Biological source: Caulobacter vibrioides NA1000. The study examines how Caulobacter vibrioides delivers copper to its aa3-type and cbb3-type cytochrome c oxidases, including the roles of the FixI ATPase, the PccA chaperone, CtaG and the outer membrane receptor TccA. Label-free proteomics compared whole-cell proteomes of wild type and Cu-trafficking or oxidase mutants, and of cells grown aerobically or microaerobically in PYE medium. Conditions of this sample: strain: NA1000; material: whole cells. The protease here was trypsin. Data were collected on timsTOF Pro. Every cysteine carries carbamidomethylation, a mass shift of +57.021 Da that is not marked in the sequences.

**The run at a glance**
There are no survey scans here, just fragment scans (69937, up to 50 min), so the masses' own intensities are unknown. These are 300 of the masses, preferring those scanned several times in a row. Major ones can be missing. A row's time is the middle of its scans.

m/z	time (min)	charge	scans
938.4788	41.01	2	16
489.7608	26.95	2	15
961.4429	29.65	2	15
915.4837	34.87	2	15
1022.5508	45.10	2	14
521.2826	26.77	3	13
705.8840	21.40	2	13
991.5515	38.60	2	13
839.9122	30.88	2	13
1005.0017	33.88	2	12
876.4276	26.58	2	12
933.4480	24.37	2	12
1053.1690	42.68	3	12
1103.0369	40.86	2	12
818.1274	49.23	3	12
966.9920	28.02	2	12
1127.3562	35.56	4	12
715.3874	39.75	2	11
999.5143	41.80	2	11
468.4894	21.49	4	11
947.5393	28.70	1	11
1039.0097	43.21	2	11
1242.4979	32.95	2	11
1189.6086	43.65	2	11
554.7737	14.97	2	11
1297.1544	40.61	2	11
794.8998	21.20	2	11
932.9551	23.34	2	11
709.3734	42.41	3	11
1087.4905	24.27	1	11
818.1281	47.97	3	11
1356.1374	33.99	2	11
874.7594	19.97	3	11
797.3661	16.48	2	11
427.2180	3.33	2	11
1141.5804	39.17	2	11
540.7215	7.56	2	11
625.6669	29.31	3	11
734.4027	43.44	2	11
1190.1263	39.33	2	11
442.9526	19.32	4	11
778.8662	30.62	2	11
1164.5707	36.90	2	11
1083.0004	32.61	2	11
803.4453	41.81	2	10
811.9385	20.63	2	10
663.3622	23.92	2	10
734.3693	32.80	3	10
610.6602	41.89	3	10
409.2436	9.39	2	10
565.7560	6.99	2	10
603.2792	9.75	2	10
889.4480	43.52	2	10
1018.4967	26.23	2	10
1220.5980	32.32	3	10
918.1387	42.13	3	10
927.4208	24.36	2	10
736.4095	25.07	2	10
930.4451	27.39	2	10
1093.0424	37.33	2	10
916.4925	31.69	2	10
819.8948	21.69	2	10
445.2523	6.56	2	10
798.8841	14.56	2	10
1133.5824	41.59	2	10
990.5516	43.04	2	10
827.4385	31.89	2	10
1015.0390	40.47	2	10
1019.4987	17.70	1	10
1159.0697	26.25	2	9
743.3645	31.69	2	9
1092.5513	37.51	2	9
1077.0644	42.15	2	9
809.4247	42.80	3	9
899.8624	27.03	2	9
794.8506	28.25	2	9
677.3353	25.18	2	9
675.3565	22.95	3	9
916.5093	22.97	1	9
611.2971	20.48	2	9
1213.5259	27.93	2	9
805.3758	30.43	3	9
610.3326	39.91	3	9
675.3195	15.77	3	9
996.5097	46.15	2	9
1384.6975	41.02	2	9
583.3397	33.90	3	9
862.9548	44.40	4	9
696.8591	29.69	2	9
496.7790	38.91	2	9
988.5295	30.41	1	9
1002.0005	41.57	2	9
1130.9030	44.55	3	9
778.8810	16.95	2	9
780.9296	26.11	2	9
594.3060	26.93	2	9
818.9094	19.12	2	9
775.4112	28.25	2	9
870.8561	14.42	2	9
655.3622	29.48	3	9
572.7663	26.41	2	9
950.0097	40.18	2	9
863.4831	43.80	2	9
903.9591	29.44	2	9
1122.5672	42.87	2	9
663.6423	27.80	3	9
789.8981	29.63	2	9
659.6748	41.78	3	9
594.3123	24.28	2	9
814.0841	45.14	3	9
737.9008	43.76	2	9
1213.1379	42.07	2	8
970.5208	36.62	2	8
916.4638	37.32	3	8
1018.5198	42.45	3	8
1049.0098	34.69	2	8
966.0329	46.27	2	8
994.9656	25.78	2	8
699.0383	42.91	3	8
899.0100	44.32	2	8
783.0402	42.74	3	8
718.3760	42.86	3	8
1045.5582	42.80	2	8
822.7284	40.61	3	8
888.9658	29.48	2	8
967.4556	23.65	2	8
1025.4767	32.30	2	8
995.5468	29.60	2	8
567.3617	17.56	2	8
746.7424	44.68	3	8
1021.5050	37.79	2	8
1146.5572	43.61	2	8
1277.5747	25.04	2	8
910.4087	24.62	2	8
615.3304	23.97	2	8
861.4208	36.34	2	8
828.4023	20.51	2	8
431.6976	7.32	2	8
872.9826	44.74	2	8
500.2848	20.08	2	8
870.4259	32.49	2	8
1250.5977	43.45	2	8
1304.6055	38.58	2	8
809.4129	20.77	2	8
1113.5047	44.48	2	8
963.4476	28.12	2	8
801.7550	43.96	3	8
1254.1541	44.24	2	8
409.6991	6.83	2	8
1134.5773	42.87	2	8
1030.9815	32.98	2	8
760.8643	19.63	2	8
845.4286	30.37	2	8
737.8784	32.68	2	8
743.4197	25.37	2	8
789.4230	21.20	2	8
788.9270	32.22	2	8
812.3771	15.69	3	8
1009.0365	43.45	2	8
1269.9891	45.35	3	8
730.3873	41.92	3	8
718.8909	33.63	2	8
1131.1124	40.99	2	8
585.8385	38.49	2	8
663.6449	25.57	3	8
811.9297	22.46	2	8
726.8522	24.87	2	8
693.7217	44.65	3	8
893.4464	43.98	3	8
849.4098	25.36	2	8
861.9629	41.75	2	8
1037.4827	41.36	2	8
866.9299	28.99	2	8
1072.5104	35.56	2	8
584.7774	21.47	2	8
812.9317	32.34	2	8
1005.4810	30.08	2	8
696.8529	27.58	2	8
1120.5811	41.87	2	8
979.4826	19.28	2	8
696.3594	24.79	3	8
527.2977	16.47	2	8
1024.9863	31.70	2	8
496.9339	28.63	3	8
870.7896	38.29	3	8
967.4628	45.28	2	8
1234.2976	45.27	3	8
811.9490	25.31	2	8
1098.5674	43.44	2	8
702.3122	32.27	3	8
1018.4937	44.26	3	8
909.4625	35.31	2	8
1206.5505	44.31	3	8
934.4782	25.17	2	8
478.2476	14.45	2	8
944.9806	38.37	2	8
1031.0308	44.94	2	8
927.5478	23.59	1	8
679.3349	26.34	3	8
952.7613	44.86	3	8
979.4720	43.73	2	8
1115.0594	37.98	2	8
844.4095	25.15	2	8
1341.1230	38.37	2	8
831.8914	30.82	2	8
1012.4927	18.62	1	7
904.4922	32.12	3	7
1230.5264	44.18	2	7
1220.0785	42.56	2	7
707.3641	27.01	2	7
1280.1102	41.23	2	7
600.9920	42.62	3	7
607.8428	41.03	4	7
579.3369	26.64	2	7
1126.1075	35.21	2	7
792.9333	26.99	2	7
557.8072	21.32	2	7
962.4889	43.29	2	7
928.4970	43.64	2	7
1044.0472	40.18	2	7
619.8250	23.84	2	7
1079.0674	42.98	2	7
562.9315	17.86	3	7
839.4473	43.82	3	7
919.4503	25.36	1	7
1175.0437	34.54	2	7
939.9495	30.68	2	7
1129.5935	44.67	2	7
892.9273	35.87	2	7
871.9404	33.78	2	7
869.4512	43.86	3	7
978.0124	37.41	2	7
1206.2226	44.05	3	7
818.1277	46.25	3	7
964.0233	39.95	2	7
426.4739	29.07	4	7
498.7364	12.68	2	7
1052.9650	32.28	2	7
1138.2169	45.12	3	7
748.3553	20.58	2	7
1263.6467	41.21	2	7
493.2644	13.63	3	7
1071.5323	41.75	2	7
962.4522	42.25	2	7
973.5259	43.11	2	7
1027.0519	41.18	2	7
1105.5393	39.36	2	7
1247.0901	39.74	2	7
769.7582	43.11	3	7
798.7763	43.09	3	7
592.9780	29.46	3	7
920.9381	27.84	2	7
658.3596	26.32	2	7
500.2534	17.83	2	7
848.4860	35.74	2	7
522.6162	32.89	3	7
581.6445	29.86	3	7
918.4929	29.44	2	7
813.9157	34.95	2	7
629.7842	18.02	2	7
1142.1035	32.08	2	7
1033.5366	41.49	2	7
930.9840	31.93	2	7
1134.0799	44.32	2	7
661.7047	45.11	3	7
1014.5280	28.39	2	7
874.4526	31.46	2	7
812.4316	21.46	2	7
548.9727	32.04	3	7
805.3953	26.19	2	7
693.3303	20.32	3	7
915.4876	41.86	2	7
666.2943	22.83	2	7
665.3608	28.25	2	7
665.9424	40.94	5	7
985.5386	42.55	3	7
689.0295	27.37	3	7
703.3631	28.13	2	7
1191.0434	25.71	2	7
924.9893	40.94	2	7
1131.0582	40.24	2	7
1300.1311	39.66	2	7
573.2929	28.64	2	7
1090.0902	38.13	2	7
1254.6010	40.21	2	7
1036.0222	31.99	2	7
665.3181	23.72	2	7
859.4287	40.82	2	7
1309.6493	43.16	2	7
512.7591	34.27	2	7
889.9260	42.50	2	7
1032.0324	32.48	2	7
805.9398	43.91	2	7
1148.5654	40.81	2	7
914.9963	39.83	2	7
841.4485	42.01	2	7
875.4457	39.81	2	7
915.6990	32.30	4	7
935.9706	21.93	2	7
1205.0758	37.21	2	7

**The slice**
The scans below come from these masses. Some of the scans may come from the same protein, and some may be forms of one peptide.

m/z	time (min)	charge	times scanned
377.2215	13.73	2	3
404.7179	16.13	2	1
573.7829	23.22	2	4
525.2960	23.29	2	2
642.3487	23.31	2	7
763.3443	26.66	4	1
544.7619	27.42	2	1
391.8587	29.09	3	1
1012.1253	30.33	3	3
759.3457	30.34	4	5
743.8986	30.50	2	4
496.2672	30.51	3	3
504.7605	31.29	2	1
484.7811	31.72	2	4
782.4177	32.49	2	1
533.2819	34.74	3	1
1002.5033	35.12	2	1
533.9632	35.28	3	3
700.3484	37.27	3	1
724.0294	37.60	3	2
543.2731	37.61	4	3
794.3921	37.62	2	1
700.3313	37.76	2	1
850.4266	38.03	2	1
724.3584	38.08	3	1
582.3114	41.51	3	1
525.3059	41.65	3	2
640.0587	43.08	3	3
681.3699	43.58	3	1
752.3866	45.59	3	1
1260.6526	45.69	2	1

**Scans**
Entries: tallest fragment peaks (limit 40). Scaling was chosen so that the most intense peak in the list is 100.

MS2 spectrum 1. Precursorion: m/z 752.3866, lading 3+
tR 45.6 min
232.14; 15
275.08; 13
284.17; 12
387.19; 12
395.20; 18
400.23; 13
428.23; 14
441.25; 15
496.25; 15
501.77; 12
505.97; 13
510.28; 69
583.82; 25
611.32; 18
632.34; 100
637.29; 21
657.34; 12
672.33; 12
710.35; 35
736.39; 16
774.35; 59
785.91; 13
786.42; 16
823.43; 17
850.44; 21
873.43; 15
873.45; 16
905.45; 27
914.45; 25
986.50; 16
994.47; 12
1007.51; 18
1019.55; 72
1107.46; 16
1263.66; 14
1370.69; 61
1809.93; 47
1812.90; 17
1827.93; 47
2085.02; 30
Ions assigned: y5 = 637.29, y6 = 774.35, y7 = 873.43, y8 = 986.50, y11^2 = 657.34, y12 = 1370.69, y14^2 = 785.91, y15^2 = 850.44, y16 = 1827.93, y16^2 = 914.45, y17^2 = 1007.51, y18 = 2085.02, b4 = 428.23, y16-H2O = 1809.93, y16-H2O^2 = 905.45, a4 = 400.23, internal ETVG = 387.19, y14^2 13C = 786.42
First choice: AVAWQETVGLDVLVHGEFER 99%
From: 5-methyltetrahydropteroyltriglutamate--homocysteine methyltransferase (metE, Q9AAW1)

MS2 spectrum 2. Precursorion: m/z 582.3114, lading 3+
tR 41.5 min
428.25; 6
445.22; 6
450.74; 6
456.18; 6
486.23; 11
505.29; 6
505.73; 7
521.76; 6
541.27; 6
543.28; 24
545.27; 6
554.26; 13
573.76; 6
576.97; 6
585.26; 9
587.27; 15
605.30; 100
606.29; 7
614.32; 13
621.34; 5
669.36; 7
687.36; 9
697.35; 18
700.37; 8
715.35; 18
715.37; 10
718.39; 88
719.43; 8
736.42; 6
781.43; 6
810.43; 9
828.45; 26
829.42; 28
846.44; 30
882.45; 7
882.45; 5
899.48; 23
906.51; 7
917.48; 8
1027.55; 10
Ions assigned: y5 = 605.30, y6 = 718.39, y7 = 846.44, y8 = 917.48, b4 = 428.25, b5 = 543.28, b6 = 614.32, b7 = 715.37, b8 = 828.45, b9 = 899.48, b10 = 1027.55, y6-H2O = 700.37, y7-NH3 = 829.42, b7-H2O = 697.35, b8-H2O = 810.43, b9-NH3 = 882.45
First choice: AKLDDATLAQLFT[-18.0106]EAR 60%; alternatively AKLDDATLAQLFTE[-18.0106]AR 25%
Too few site-determining ions to place the modification firmly.
From: Putative NADH dehydrogenase/NAD(P)H nitroreductase CCNA_00059 (CCNA_00059, B8GXF0)

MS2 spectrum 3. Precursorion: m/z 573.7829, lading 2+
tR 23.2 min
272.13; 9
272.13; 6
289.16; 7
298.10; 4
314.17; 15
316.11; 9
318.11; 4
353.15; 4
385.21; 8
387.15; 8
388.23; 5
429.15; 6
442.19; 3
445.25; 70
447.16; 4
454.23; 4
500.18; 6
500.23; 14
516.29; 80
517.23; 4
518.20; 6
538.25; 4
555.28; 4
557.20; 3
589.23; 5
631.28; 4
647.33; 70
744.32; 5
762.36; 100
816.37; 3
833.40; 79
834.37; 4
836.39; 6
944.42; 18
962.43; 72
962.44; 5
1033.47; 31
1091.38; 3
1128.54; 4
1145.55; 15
Ions assigned: y2 = 289.16, y3 = 388.23, y4 = 445.25, y5 = 516.29, y6 = 647.33, y7 = 762.36, y8 = 833.40, y9 = 962.43, y10 = 1033.47, y10^2 = 517.23, b3 = 314.17, b4 = 385.21, b5 = 500.23, b6 = 631.28, y2-NH3 = 272.13, y8-NH3 = 816.37, y9-H2O = 944.42, internal AEA = 272.13, internal EAD-H2O = 298.10, internal EAD = 316.11, internal ADM = 318.11, internal AEAD = 387.15, internal EADM = 447.16
First choice: LAEADMAGVNR 99%
From: Octaprenyl diphosphate synthase (CCNA_02198, A0A0H3C986)

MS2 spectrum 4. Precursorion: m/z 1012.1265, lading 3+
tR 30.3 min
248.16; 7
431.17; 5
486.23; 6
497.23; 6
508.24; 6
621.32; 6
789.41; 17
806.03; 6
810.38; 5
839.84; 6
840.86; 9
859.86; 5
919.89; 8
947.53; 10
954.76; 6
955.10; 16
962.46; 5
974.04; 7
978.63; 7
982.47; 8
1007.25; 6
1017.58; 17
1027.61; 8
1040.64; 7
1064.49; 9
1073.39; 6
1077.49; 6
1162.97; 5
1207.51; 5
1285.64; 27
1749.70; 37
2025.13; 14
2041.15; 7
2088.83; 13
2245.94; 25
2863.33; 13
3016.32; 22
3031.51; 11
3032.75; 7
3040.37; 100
Ions assigned: y2 = 248.16, y4 = 508.24, y5 = 621.32, y7 = 789.41, y13 = 1285.64, y29^3 = 954.76, b17^2 = 839.84, b18 = 1749.70, b24 = 2245.94, b26^2 = 1207.51, internal PGADGV = 497.23, y29^3 13C = 955.10
First choice: GDQGRPAAEACGPGCGHAPGADGVPALEMTK 60%
From: 5-methyltetrahydropteroyltriglutamate--homocysteine methyltransferase (metE, Q9AAW1), if the peptide is right

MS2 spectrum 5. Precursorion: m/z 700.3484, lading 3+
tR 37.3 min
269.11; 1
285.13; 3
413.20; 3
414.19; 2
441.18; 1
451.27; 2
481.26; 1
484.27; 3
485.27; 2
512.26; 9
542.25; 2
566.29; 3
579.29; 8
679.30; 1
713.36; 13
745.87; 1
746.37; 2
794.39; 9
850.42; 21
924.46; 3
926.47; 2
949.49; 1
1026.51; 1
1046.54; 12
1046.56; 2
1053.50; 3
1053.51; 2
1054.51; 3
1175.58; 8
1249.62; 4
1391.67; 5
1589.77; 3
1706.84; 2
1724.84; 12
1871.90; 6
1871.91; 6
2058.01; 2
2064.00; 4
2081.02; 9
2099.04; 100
Ions assigned: y3 = 451.27, y4 = 566.29, y5 = 713.36, y6 = 850.42, y7 = 949.49, y8 = 1046.54, y9 = 1175.58, y11 = 1391.67, y12^2 = 745.87, y13^2 = 794.39, y14 = 1724.84, y15 = 1871.91, b4 = 512.26, b8 = 924.46, b9 = 1053.50, b11 = 1249.62, y9-H2O^2 = 579.29, y14-H2O = 1706.84, prec = 2099.04, internal FH = 285.13, internal PVTD = 413.20, y12^2 13C = 746.37, b9 13C = 1054.51
First choice: VQFHPVTDEPVHFDLYR 99%
From: Large ribosomal subunit protein bL25 (rplY, B8GZU9)

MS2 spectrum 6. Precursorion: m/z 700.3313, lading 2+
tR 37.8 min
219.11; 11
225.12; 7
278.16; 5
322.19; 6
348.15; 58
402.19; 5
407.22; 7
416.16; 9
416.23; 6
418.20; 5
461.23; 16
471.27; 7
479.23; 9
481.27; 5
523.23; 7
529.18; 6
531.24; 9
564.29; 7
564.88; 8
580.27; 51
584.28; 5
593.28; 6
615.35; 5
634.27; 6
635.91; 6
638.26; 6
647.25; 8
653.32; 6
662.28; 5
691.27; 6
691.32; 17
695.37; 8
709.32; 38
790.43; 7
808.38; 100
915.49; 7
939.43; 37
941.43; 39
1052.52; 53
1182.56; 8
Ions assigned: y2 = 278.16, y4 = 479.23, y5 = 580.27, y6 = 709.32, y7 = 808.38, y8 = 939.43, y9 = 1052.52, b2 = 219.11, b3 = 348.15, b4 = 461.23, prec-H2O^2 = 691.32
First choice: AFELMVETNSMK 99%
From: Octaprenyl diphosphate synthase (CCNA_02198, A0A0H3C986)

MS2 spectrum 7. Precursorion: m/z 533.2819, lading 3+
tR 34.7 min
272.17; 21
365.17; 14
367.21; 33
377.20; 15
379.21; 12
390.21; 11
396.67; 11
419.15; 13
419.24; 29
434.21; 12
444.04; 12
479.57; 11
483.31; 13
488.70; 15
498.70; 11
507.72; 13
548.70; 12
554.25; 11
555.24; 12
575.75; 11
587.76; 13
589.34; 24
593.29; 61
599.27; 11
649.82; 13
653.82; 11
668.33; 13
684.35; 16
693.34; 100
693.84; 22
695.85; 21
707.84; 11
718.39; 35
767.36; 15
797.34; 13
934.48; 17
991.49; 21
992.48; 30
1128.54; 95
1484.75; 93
Ions assigned: y2 = 272.17, y3 = 419.24, y5 = 589.34, y6 = 718.39, y8 = 934.48, y9 = 991.49, y10 = 1128.54, y11^2 = 593.29, y12^2 = 649.82, y13^2 = 693.34, y14 = 1484.75, y13-H2O^2 = 684.35
First choice: IVSIGHGTDEGLFPR 99%
From: Putative NADH dehydrogenase/NAD(P)H nitroreductase CCNA_00059 (CCNA_00059, B8GXF0)

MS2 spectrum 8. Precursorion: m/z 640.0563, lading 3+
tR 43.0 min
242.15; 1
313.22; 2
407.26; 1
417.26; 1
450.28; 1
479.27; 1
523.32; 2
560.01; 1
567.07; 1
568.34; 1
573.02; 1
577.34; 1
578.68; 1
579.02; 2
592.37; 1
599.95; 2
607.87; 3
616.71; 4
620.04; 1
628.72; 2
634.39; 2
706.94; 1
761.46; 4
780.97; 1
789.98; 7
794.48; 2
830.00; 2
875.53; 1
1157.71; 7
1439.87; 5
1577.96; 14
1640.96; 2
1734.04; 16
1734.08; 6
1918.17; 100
Ions assigned: y3 = 407.26, y7 = 761.46, y11^2 = 592.37, y14 = 1577.96, y16 = 1734.04, b3 = 242.15, b11 = 1157.71, b12^2 = 607.87, b16^2 = 830.00, y14-NH3^2 = 780.97, b16-H2O = 1640.96, prec-NH3^3 = 634.39, prec = 1918.17
First choice: ALGVHTRPVLLGPVTFLK 90%
From: 5-methyltetrahydropteroyltriglutamate--homocysteine methyltransferase (metE, Q9AAW1)

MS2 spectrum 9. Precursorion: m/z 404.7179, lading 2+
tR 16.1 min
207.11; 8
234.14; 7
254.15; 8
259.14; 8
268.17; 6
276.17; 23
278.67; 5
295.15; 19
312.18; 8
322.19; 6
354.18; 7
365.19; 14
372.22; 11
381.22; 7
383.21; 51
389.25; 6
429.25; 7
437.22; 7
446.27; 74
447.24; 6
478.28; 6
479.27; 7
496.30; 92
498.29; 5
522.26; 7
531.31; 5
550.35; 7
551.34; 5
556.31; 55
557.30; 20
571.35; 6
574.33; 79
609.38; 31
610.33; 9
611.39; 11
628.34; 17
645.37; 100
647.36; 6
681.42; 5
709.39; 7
Ions assigned: y2 = 276.17, y3 = 389.25, y4 = 446.27, y5 = 574.33, y6 = 645.37, y2-NH3 = 259.14, y3-NH3 = 372.22, y4-NH3 = 429.25, y5-H2O^2 = 278.67, y6-NH3 = 628.34, a2 = 207.11
First choice: YAQGLTR 99%
From: 5-methyltetrahydropteroyltriglutamate--homocysteine methyltransferase (metE, Q9AAW1)

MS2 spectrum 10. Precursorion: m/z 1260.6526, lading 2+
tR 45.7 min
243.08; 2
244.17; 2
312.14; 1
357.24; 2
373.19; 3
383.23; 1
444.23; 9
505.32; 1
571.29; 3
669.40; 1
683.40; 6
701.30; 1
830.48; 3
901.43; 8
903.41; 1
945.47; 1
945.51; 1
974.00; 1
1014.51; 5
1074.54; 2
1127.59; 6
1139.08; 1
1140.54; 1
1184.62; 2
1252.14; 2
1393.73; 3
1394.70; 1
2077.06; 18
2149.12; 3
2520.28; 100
Ions assigned: y2 = 244.17, y3 = 357.24, y6 = 683.40, y7 = 830.48, y8 = 945.51, y18 = 2077.06, y19^2 = 1074.54, b3 = 373.19, b4 = 444.23, b6 = 701.30, b8 = 901.43, b9 = 1014.51, b10 = 1127.59, b11 = 1184.62, prec-NH3^2 = 1252.14, prec = 2520.28, internal PCTVI = 571.29
First choice: IMQAPCTVIIGYDLDFPQTLPK 99%
From: Putative NADH dehydrogenase/NAD(P)H nitroreductase CCNA_00059 (CCNA_00059, B8GXF0)

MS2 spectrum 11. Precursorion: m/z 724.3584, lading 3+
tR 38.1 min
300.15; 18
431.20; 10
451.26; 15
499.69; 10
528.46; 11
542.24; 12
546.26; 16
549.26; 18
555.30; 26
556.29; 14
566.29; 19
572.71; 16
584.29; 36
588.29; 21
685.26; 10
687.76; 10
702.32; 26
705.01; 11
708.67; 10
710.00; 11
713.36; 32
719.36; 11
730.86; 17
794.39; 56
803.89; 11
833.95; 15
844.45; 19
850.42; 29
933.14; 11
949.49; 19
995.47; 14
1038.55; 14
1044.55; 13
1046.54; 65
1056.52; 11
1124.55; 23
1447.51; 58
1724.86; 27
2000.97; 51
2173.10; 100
Against scan 5, the neutral mass is about 72.03 Da heavier. Recurring here: that scan's y3, y4, y5, y6, y7, y8, y13^2 and y14. Shifted by that mass: scan 5's b4 to 584.29 (b5 here).
Ions assigned: y3 = 451.26, y4 = 566.29, y5 = 713.36, y6 = 850.42, y7 = 949.49, y8 = 1046.54, y9^2 = 588.29, y13^2 = 794.39, y14 = 1724.86, y16 = 2000.97, b3 = 300.15, b5 = 584.29, y4-NH3 = 549.26, a5 = 556.29, internal PVTDE = 542.24
First choice: AVQ[+0.9840]FHPVTDEPVHFDLYR 80%; alternatively AVQFHPVTDEPVHFDLYR isolated at M+1 15%
The extra dalton could be deamidation or an isotope peak.
From: Large ribosomal subunit protein bL25 (rplY, B8GZU9)

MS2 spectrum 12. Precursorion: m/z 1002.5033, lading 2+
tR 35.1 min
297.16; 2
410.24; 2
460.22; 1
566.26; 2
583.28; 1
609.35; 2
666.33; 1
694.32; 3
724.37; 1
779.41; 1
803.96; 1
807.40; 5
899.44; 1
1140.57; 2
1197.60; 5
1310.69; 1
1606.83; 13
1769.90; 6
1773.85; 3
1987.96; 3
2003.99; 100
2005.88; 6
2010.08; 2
Ions assigned: y5 = 609.35, y6 = 724.37, y10 = 1140.57, y11 = 1197.60, y12 = 1310.69, y15 = 1606.83, y16 = 1769.90, b5 = 566.26, b6 = 694.32, b7 = 807.40, a7 = 779.41, prec = 2003.99, internal PAQ = 297.16
First choice: YAYPAQIGPGVYDIHSPR 90%
From: 5-methyltetrahydropteroyltriglutamate--homocysteine methyltransferase (metE, Q9AAW1)

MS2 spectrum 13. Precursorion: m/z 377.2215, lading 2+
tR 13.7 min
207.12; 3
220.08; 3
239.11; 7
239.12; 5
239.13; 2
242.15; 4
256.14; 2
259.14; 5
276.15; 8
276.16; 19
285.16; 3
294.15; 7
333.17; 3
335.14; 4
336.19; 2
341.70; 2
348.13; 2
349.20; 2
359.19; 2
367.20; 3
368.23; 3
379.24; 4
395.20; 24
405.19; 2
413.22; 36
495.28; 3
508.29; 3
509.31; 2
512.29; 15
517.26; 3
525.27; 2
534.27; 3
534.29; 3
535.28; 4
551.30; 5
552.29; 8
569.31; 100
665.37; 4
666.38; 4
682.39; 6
Ions assigned: y2 = 276.16, y3 = 413.22, y4 = 512.29, y5 = 569.31, y5^2 = 285.16, y6 = 682.39, y6^2 = 341.70, b3 = 242.15, y2-NH3 = 259.14, y5-H2O = 551.30, y5-NH3 = 552.29, y6-NH3 = 665.37, internal GVH = 294.15
First choice: ALGVHTR 99%
From: 5-methyltetrahydropteroyltriglutamate--homocysteine methyltransferase (metE, Q9AAW1)

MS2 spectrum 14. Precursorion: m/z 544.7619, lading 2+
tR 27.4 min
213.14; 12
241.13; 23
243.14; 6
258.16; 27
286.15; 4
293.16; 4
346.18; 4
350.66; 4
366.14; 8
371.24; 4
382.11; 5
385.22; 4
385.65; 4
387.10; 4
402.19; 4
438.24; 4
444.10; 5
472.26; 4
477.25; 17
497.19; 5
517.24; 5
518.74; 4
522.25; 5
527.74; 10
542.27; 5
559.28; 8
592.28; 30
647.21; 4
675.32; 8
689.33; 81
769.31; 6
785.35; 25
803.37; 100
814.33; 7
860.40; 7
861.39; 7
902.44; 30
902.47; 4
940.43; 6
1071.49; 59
Ions assigned: y4 = 477.25, y5 = 592.28, y6 = 689.33, y7 = 803.37, y7^2 = 402.19, y8 = 902.44, b2 = 286.15, a2 = 258.16
First choice: WVNPDCGLK 99%
From: 5-methyltetrahydropteroyltriglutamate--homocysteine methyltransferase (metE, Q9AAW1)

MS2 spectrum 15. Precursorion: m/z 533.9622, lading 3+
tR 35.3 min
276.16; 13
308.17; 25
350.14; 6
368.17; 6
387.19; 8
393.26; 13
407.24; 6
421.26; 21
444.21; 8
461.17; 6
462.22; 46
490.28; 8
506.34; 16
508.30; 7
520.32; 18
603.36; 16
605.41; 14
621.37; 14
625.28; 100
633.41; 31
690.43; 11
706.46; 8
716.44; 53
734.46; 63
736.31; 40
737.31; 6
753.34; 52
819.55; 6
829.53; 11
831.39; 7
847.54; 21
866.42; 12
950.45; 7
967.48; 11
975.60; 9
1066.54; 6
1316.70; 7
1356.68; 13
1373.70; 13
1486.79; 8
Ions assigned: y2 = 276.16, y4 = 462.22, y5 = 625.28, y6 = 753.34, y7 = 866.42, y8 = 967.48, y9 = 1066.54, y11 = 1316.70, y12 = 1373.70, y13 = 1486.79, b4 = 421.26, b6 = 633.41, b7 = 734.46, b8 = 847.54, b9 = 975.60, y3-H2O = 387.19, y4-H2O = 444.21, y6-NH3 = 736.31, y6-H2O^2 = 368.17, y8-NH3 = 950.45, y12-NH3 = 1356.68, b7-H2O = 716.44, b8-H2O = 829.53, a6 = 605.41, a7 = 706.46, a8 = 819.55, internal LGH = 308.17, internal YGE = 350.14, internal GHLV = 407.24
First choice: LLGHLVTLQYGEEK 99%
From: Large ribosomal subunit protein bL25 (rplY, B8GZU9)

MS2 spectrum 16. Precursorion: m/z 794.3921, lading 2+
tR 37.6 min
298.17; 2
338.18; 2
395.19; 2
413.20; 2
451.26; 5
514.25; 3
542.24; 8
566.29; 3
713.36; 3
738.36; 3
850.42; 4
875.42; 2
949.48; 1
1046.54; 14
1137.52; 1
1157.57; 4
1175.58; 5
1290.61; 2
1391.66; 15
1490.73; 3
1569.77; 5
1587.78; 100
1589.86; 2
Relative to scan 5, the neutral mass is about 511.25 Da lighter. The peaks in common include scan 5's y3, y4, y5, y6, y7, y8, y9 and y11. Moved by the same mass: scan 5's b8 to 413.20 (b4 here), b9 to 542.24 (b5 here), b11 to 738.36 (b7 here).
Ions assigned: y2 = 338.18, y3 = 451.26, y4 = 566.29, y5 = 713.36, y6 = 850.42, y7 = 949.48, y8 = 1046.54, y9 = 1175.58, y10 = 1290.61, y11 = 1391.66, y12 = 1490.73, b3 = 298.17, b4 = 413.20, b5 = 542.24, b7 = 738.36, b8 = 875.42, b10 = 1137.52, y9-H2O = 1157.57, b4-H2O = 395.19, a5 = 514.25, prec = 1587.78
First choice: PVTDEPVHFDLYR 99%
From: Large ribosomal subunit protein bL25 (rplY, B8GZU9)

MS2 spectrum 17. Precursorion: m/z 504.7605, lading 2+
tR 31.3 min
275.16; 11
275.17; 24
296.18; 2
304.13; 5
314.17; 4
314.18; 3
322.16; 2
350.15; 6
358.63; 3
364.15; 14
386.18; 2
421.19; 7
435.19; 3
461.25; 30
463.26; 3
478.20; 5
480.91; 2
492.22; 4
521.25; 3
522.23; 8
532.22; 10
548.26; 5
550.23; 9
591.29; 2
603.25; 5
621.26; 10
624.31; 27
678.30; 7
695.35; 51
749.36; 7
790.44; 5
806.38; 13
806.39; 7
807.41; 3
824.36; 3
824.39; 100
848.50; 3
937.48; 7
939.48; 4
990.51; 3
Ions assigned: y3 = 275.17, y4 = 461.25, y5 = 624.31, y6 = 695.35, y7 = 824.39, y8 = 937.48, b3 = 314.17, y7-H2O = 806.39, internal YW = 350.15, internal EAY = 364.15, internal AYWA = 492.22, internal EAYW = 550.23
First choice: ALEAYWAGK 99%
From: 5-methyltetrahydropteroyltriglutamate--homocysteine methyltransferase (metE, Q9AAW1)

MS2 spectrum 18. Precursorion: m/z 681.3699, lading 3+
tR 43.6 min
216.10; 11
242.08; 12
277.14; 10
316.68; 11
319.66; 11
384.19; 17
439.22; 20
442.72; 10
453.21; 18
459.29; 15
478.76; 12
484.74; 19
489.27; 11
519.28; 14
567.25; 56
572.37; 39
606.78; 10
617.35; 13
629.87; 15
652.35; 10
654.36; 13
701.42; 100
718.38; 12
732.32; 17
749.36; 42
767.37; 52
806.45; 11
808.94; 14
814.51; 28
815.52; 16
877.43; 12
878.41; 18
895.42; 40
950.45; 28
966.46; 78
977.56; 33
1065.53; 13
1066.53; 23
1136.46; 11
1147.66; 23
Ions assigned: y4 = 459.29, y5 = 572.37, y6 = 701.42, y7 = 814.51, y8 = 977.56, y10 = 1147.66, b4 = 453.21, b5 = 567.25, b7 = 767.37, b7^2 = 384.19, b8 = 895.42, b9 = 966.46, b10 = 1065.53, b7-H2O = 749.36, b8-H2O = 877.43, b8-NH3 = 878.41, b8-H2O^2 = 439.22, internal SQ = 216.10, internal YLEI = 519.28
First choice: SHDLNLSQAVYLEIIQAK 99%
From: Octaprenyl diphosphate synthase (CCNA_02198, A0A0H3C986)

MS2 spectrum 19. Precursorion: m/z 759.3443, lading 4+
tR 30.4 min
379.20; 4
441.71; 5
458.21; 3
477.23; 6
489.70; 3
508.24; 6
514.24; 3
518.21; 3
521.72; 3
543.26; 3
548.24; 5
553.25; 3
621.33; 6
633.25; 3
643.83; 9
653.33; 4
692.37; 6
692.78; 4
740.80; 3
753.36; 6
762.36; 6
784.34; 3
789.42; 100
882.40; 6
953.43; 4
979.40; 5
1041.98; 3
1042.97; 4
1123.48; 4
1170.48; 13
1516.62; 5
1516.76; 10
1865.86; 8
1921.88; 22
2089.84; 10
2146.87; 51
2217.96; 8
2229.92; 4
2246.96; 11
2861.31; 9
Ions assigned: y3 = 379.20, y4 = 508.24, y5 = 621.33, y6 = 692.37, y7 = 789.42, y20 = 1921.88, b5 = 514.24, b8 = 753.36, b9 = 882.40, b9^2 = 441.71, b10 = 953.43, b10^2 = 477.23, b12 = 1170.48, b22 = 2089.84, b23 = 2146.87, b24^2 = 1123.48, b11-H2O^2 = 548.24, b21-NH3^2 = 979.40
First choice: GDQGRPAAEACGPGCGHAPGADGVPALEMTK 90%
From: 5-methyltetrahydropteroyltriglutamate--homocysteine methyltransferase (metE, Q9AAW1)

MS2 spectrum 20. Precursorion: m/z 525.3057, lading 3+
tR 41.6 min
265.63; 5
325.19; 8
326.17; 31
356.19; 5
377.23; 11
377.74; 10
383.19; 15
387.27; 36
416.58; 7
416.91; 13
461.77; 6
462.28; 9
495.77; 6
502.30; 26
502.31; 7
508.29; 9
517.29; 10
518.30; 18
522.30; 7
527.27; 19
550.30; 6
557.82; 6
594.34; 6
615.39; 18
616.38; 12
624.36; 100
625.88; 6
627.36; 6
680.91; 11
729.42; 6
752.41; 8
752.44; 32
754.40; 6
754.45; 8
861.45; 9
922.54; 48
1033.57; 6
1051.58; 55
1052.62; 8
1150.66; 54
Ions assigned: y3 = 387.27, y4 = 502.30, y5 = 615.39, y6 = 752.44, y8 = 922.54, y8^2 = 461.77, y9 = 1051.58, y10 = 1150.66, y11^2 = 624.36, y11^3 = 416.58, y12^2 = 680.91, y9-H2O = 1033.57, y9-H2O^2 = 517.29, y13-NH3^2 = 729.42, internal NLP = 325.19, internal PVE = 326.17, internal PVEG = 383.19
First choice: VNLPVEGLHLDLVR 99%
From: 5-methyltetrahydropteroyltriglutamate--homocysteine methyltransferase (metE, Q9AAW1)

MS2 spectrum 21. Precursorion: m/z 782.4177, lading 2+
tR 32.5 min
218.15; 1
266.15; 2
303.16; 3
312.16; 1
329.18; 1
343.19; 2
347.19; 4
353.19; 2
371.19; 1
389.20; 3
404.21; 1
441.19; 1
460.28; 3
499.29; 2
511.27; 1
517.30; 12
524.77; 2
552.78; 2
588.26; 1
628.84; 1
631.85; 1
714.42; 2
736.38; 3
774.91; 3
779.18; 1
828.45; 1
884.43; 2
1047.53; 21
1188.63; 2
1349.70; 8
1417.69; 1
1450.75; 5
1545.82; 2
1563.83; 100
Ions assigned: y2 = 218.15, y3 = 347.19, y4 = 460.28, y6 = 736.38, y9 = 1047.53, y11^2 = 631.85, y12 = 1349.70, y13 = 1450.75, b4 = 389.20, b5 = 517.30, b8 = 828.45, b10^2 = 552.78, y3-H2O = 329.18, b4-H2O = 371.19, b5-H2O = 499.29, prec = 1563.83, internal PVD = 312.16, internal TSSK = 404.21
First choice: LTSSKPVDEFLEAK 99%
From: 5-methyltetrahydropteroyltriglutamate--homocysteine methyltransferase (metE, Q9AAW1)

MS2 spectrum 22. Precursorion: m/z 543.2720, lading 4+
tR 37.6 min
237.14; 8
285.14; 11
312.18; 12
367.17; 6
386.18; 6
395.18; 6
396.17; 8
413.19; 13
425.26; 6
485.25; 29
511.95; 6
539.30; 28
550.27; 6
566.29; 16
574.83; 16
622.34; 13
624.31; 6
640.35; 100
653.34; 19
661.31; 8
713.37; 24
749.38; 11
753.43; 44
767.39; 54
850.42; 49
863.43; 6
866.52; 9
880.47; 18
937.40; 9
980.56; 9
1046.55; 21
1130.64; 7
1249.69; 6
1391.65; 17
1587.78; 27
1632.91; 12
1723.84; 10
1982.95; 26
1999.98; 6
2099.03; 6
Relative to scan 5, this peptide measures about 71.04 Da heavier. Recurring here: that scan's y4, y5, y6, y8 and y11.
Ions assigned: y4 = 566.29, y5 = 713.37, y6 = 850.42, y8 = 1046.55, y11 = 1391.65, y13 = 1587.78, y16 = 1999.98, y17 = 2099.03, b8 = 880.47, y16-NH3 = 1982.95, b8-NH3 = 863.43, internal QFH = 413.19
First choice: AVQFHPVTDEPVHFDLYR 99%
From: Large ribosomal subunit protein bL25 (rplY, B8GZU9)

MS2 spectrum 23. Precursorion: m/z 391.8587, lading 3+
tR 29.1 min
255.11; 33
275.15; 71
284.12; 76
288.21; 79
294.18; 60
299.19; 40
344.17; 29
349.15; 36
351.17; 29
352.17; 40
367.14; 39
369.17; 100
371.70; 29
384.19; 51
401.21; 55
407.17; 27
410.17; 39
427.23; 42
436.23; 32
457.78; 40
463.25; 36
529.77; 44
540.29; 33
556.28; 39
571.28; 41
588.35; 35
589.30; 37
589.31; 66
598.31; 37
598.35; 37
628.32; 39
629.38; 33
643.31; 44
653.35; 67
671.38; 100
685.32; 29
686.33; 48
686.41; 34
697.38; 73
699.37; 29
Ions assigned: y2 = 288.21, y4 = 589.31, y8^2 = 529.77
First choice: DTDRPWDLR 90%
From: Methylmalonyl-CoA mutase beta subunit (CCNA_02458, A0A0H3C946)

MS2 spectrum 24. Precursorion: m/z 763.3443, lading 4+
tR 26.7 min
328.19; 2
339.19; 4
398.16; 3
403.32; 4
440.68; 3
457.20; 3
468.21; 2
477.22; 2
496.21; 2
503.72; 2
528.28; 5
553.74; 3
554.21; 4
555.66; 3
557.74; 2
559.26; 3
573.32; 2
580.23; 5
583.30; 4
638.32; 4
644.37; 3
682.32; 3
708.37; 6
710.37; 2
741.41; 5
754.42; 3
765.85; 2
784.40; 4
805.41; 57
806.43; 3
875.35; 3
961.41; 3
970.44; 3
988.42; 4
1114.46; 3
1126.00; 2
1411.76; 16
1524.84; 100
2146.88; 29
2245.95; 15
Against scan 19, this peptide measures about 16.00 Da heavier. Shared peaks include that scan's b10^2 and b23. Moved by the same mass: scan 19's y6 to 708.37, y7 to 805.41.
Ions assigned: y6 = 708.37, y7 = 805.41, b7 = 682.32, b10^2 = 477.22, b18^2 = 875.35, b23 = 2146.88, b24 = 2245.95, y7-CH4SO = 741.41, b10-H2O^2 = 468.21, b24-H2O^2 = 1114.46, internal PGCGHA = 580.23
First choice: GDQGRPAAEACGPGCGHAPGADGVPALEM[+15.9949]TK 60%
From: 5-methyltetrahydropteroyltriglutamate--homocysteine methyltransferase (metE, Q9AAW1), if the peptide is right

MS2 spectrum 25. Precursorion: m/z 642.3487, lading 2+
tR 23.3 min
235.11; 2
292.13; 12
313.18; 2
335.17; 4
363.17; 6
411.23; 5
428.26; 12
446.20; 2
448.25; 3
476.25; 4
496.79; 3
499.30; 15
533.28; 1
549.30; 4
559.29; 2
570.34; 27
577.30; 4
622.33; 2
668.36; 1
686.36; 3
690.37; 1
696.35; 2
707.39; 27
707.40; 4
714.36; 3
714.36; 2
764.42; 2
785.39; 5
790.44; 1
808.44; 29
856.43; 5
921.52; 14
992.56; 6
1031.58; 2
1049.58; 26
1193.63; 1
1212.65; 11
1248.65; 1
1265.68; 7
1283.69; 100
Ions assigned: y4 = 428.26, y5 = 499.30, y6 = 570.34, y7 = 707.40, y8 = 808.44, y9 = 921.52, y10 = 992.56, y10^2 = 496.79, y11 = 1049.58, y12 = 1212.65, b2 = 235.11, b3 = 292.13, b4 = 363.17, b5 = 476.25, b6 = 577.30, b7 = 714.36, b8 = 785.39, b9 = 856.43, y4-NH3 = 411.23, y7-NH3 = 690.37, y8-H2O = 790.44, y11-H2O = 1031.58, b6-H2O = 559.29, b7-H2O = 696.35, a4 = 335.17, a5 = 448.25, a7 = 686.36, prec = 1283.69
First choice: AYGALTHAAPGVR 99%
From: 5-methyltetrahydropteroyltriglutamate--homocysteine methyltransferase (metE, Q9AAW1)

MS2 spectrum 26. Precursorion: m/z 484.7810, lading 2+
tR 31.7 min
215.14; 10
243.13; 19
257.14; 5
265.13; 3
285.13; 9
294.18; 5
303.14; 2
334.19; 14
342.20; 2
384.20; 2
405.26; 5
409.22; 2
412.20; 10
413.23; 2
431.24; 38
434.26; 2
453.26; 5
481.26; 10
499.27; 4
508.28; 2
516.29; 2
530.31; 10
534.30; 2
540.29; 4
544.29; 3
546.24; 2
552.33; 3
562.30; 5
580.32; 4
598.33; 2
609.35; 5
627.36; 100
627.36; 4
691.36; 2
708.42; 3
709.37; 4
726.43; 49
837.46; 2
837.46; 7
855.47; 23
Ions assigned: y2 = 294.18, y3 = 431.24, y4 = 530.31, y5 = 627.36, y6 = 726.43, y7 = 855.47, b2 = 243.13, b3 = 342.20, y3-H2O = 413.23, y7-H2O = 837.46, a2 = 215.14, internal HF-CO = 257.14, internal HF = 285.13, internal PVH = 334.19, internal VHF = 384.20, internal PVHF = 481.26
First choice: IEVPVHFK 99%
From: Large ribosomal subunit protein bL25 (rplY, B8GZU9)

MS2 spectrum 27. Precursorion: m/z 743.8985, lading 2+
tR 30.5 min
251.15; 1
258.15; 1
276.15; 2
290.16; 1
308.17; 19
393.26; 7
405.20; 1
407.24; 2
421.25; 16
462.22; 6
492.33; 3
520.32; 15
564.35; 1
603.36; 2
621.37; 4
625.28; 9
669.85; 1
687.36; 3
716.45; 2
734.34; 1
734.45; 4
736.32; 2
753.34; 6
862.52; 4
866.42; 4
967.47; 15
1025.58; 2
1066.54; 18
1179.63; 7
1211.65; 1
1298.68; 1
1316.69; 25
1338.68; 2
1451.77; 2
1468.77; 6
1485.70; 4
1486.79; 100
Compared with scan 15, the neutral mass is about 113.08 Da lighter. Recurring here: that scan's y2, y4, y5, y6, y7, y8, y9 and y11. Moved by the same mass: that scan's b4 to 308.17 (b3 here), b6 to 520.32 (b5 here), b7 to 621.37 (b6 here), b8 to 734.45 (b7 here), b9 to 862.52 (b8 here).
Ions assigned: y2 = 276.15, y3 = 405.20, y4 = 462.22, y5 = 625.28, y6 = 753.34, y7 = 866.42, y8 = 967.47, y9 = 1066.54, y10 = 1179.63, y11 = 1316.69, y12^2 = 687.36, b3 = 308.17, b4 = 421.25, b5 = 520.32, b6 = 621.37, b7 = 734.45, b8 = 862.52, b9 = 1025.58, y2-H2O = 258.15, y6-NH3 = 736.32, y11-H2O = 1298.68, b3-H2O = 290.16, b6-H2O = 603.36, b7-H2O = 716.45, a4 = 393.26, a5 = 492.33, prec = 1486.79, internal HL = 251.15, internal GHLV = 407.24
First choice: LGHLVTLQYGEEK 99%
From: Large ribosomal subunit protein bL25 (rplY, B8GZU9)

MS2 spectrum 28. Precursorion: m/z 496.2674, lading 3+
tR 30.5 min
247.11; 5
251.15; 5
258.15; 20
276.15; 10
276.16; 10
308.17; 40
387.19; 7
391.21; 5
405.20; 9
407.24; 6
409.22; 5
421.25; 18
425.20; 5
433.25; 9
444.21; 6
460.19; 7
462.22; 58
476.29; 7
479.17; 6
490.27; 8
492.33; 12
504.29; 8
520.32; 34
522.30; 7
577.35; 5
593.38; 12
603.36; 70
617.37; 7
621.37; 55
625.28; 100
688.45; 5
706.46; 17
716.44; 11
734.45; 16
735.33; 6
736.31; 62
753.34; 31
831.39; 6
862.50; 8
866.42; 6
The same neutral mass as scan 27, in a different charge state and at about the same time. Shared peaks include scan 27's b7, b8, y2, y3, y4, y5, y6 and y7.
Ions assigned: y2 = 276.16, y3 = 405.20, y4 = 462.22, y5 = 625.28, y6 = 753.34, y7 = 866.42, b3 = 308.17, b4 = 421.25, b5 = 520.32, b6 = 621.37, b7 = 734.45, b8 = 862.50, y2-H2O = 258.15, y3-H2O = 387.19, y4-H2O = 444.21, y6-H2O = 735.33, y6-NH3 = 736.31, y7-NH3^2 = 425.20, b6-H2O = 603.36, b7-H2O = 716.44, a5 = 492.33, a6 = 593.38, a7 = 706.46, internal GHLV = 407.24, internal YGEE = 479.17
First choice: LGHLVTLQYGEEK 99%
From: Large ribosomal subunit protein bL25 (rplY, B8GZU9)

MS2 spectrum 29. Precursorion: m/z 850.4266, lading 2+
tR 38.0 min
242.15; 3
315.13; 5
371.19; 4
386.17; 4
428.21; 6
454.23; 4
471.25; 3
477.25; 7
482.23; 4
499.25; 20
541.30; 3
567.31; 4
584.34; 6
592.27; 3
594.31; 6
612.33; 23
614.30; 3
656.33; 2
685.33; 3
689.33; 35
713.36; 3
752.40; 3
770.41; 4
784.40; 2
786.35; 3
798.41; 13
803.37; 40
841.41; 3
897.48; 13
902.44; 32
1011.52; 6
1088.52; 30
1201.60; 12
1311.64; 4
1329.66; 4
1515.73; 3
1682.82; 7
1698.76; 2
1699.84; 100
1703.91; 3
Against scan 14, this peptide measures about 611.33 Da heavier. Shared peaks include scan 14's y4, y5, y6, y7 and y8. Moved by the same mass: that scan's b2 to 897.48 (b8 here).
Ions assigned: y4 = 477.25, y5 = 592.27, y6 = 689.33, y7 = 803.37, y8 = 902.44, y9 = 1088.52, y10 = 1201.60, y11 = 1329.66, y13 = 1515.73, b3 = 242.15, b4 = 371.19, b5 = 499.25, b6 = 612.33, b7 = 798.41, b8 = 897.48, b9 = 1011.52, y7-NH3 = 786.35, y11-H2O = 1311.64, y11-H2O^2 = 656.33, b5-NH3 = 482.23, a5 = 471.25, a6 = 584.34, a7 = 770.41, prec-H2O^2 = 841.41, prec = 1699.84, internal GEQ = 315.13, internal AGEQ = 386.17, internal GEQL = 428.21
First choice: LAGEQLWVNPDCGLK 99%
From: 5-methyltetrahydropteroyltriglutamate--homocysteine methyltransferase (metE, Q9AAW1)

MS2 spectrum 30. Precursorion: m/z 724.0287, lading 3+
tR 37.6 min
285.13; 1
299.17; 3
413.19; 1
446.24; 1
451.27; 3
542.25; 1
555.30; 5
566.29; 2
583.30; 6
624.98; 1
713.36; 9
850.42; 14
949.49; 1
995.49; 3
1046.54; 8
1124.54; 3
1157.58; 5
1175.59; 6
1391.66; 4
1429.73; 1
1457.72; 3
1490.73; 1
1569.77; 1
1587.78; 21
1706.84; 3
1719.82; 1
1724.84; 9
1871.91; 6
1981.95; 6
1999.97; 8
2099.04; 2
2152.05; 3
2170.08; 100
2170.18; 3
The same neutral mass as scan 22, in a different charge state and at about the same time. Shared peaks include that scan's y4, y5, y6, y8, y11, y13, y16 and y17.
Ions assigned: y3 = 451.27, y4 = 566.29, y5 = 713.36, y6 = 850.42, y7 = 949.49, y8 = 1046.54, y9 = 1175.59, y11 = 1391.66, y12 = 1490.73, y13 = 1587.78, y14 = 1724.84, y15 = 1871.91, y16 = 1999.97, y17 = 2099.04, b3 = 299.17, b4 = 446.24, b5 = 583.30, b9 = 995.49, b10 = 1124.54, b13 = 1457.72, b15 = 1719.82, y9-H2O = 1157.58, y13-H2O = 1569.77, y14-H2O = 1706.84, y16-H2O = 1981.95, a5 = 555.30, a13 = 1429.73, prec = 2170.08, internal FH = 285.13, internal QFH = 413.19, internal PVTDE = 542.25
First choice: AVQFHPVTDEPVHFDLYR 99%
From: Large ribosomal subunit protein bL25 (rplY, B8GZU9)

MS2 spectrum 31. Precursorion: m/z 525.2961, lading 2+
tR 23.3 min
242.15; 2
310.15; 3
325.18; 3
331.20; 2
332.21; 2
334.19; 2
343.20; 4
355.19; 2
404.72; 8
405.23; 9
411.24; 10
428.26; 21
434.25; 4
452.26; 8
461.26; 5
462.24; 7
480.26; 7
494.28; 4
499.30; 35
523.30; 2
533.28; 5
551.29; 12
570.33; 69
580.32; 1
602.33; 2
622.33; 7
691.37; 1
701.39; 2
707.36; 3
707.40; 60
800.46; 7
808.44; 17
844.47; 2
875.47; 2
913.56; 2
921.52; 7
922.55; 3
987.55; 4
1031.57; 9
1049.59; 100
Relative to scan 25, this peptide measures about 234.11 Da lighter. The peaks in common include scan 25's y4, y5, y6, y7, y8 and y9. Shifted by that mass: that scan's b5 to 242.15 (b3 here), b6 to 343.20 (b4 here), b7 to 480.26 (b5 here), b8 to 551.29 (b6 here), b9 to 622.33 (b7 here).
Ions assigned: y3 = 331.20, y4 = 428.26, y5 = 499.30, y6 = 570.33, y7 = 707.40, y8 = 808.44, y8^2 = 404.72, y9 = 921.52, y9^2 = 461.26, b3 = 242.15, b4 = 343.20, b5 = 480.26, b6 = 551.29, b7 = 622.33, b10 = 875.47, y4-NH3 = 411.24, y9-H2O^2 = 452.26, b4-H2O = 325.18, b5-H2O = 462.24, b6-H2O = 533.28, a6 = 523.30, prec = 1049.59, internal THA = 310.15
First choice: GALTHAAPGVR 99%
From: 5-methyltetrahydropteroyltriglutamate--homocysteine methyltransferase (metE, Q9AAW1)

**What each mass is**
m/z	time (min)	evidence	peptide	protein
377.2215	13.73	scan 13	ALGVHTR	metE
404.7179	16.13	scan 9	YAQGLTR	metE
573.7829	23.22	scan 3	LAEADMAGVNR	Octaprenyl diphosphate synthase (A0A0H3C986)
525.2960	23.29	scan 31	GALTHAAPGVR	metE
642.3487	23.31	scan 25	AYGALTHAAPGVR	metE
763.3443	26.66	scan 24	GDQGRPAAEACGPGCGHAPGADGVPALEM[+15.9949]TK (uncertain)	metE, if the peptide is right
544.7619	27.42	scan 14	WVNPDCGLK	metE
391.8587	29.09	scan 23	DTDRPWDLR	Methylmalonyl-CoA mutase beta subunit (A0A0H3C946)
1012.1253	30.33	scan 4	GDQGRPAAEACGPGCGHAPGADGVPALEMTK (uncertain)	metE, if the peptide is right
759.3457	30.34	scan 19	GDQGRPAAEACGPGCGHAPGADGVPALEMTK	metE
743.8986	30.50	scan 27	LGHLVTLQYGEEK	rplY
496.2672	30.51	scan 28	LGHLVTLQYGEEK	rplY
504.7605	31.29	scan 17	ALEAYWAGK	metE
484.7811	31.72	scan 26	IEVPVHFK	rplY
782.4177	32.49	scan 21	LTSSKPVDEFLEAK	metE
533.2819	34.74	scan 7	IVSIGHGTDEGLFPR	CCNA_00059
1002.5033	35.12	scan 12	YAYPAQIGPGVYDIHSPR	metE
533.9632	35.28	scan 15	LLGHLVTLQYGEEK	rplY
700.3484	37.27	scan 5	VQFHPVTDEPVHFDLYR	rplY
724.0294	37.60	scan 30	AVQFHPVTDEPVHFDLYR	rplY
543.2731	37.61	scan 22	AVQFHPVTDEPVHFDLYR	rplY
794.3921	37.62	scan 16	PVTDEPVHFDLYR	rplY
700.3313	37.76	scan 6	AFELMVETNSMK	Octaprenyl diphosphate synthase (A0A0H3C986)
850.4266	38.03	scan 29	LAGEQLWVNPDCGLK	metE
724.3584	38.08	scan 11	AVQ[+0.9840]FHPVTDEPVHFDLYR (uncertain)	rplY
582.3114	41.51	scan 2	AKLDDATLAQLFT[-18.0106]EAR (site uncertain)	CCNA_00059
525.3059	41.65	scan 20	VNLPVEGLHLDLVR	metE
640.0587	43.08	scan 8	ALGVHTRPVLLGPVTFLK	metE
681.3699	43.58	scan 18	SHDLNLSQAVYLEIIQAK	Octaprenyl diphosphate synthase (A0A0H3C986)
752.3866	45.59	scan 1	AVAWQETVGLDVLVHGEFER	metE
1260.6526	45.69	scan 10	IMQAPCTVIIGYDLDFPQTLPK	CCNA_00059

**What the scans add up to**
- Scans 1, 8, 9, 12, 13, 14, 17, 19, 20, 21, 25, 29 and 31: 13 peptides of 5-methyltetrahydropteroyltriglutamate--homocysteine methyltransferase (metE, Q9AAW1). These scans cover residues 22-30, 102-132, 153-184, 243-255, 273-286, 492-511, 563-569, 704-721 and 739-753 of its 777 residues. Scans 4 and 24 may belong here too.
- Scans 2, 7 and 10: 3 peptides of Putative NADH dehydrogenase/NAD(P)H nitroreductase CCNA_00059 (CCNA_00059, B8GXF0). These scans cover residues 2-17, 77-98 and 168-182 of its 195 residues.
- Scans 3, 6 and 18: 3 peptides of Octaprenyl diphosphate synthase (CCNA_02198, A0A0H3C986). These scans cover residues 21-31, 131-142 and 165-182 of its 336 residues.
- Scans 5, 11, 15, 16, 22, 26, 27, 28 and 30: 6 peptides of Large ribosomal subunit protein bL25 (rplY, B8GZU9). These scans cover residues 58-71, 78-95 and 104-111 of its 197 residues.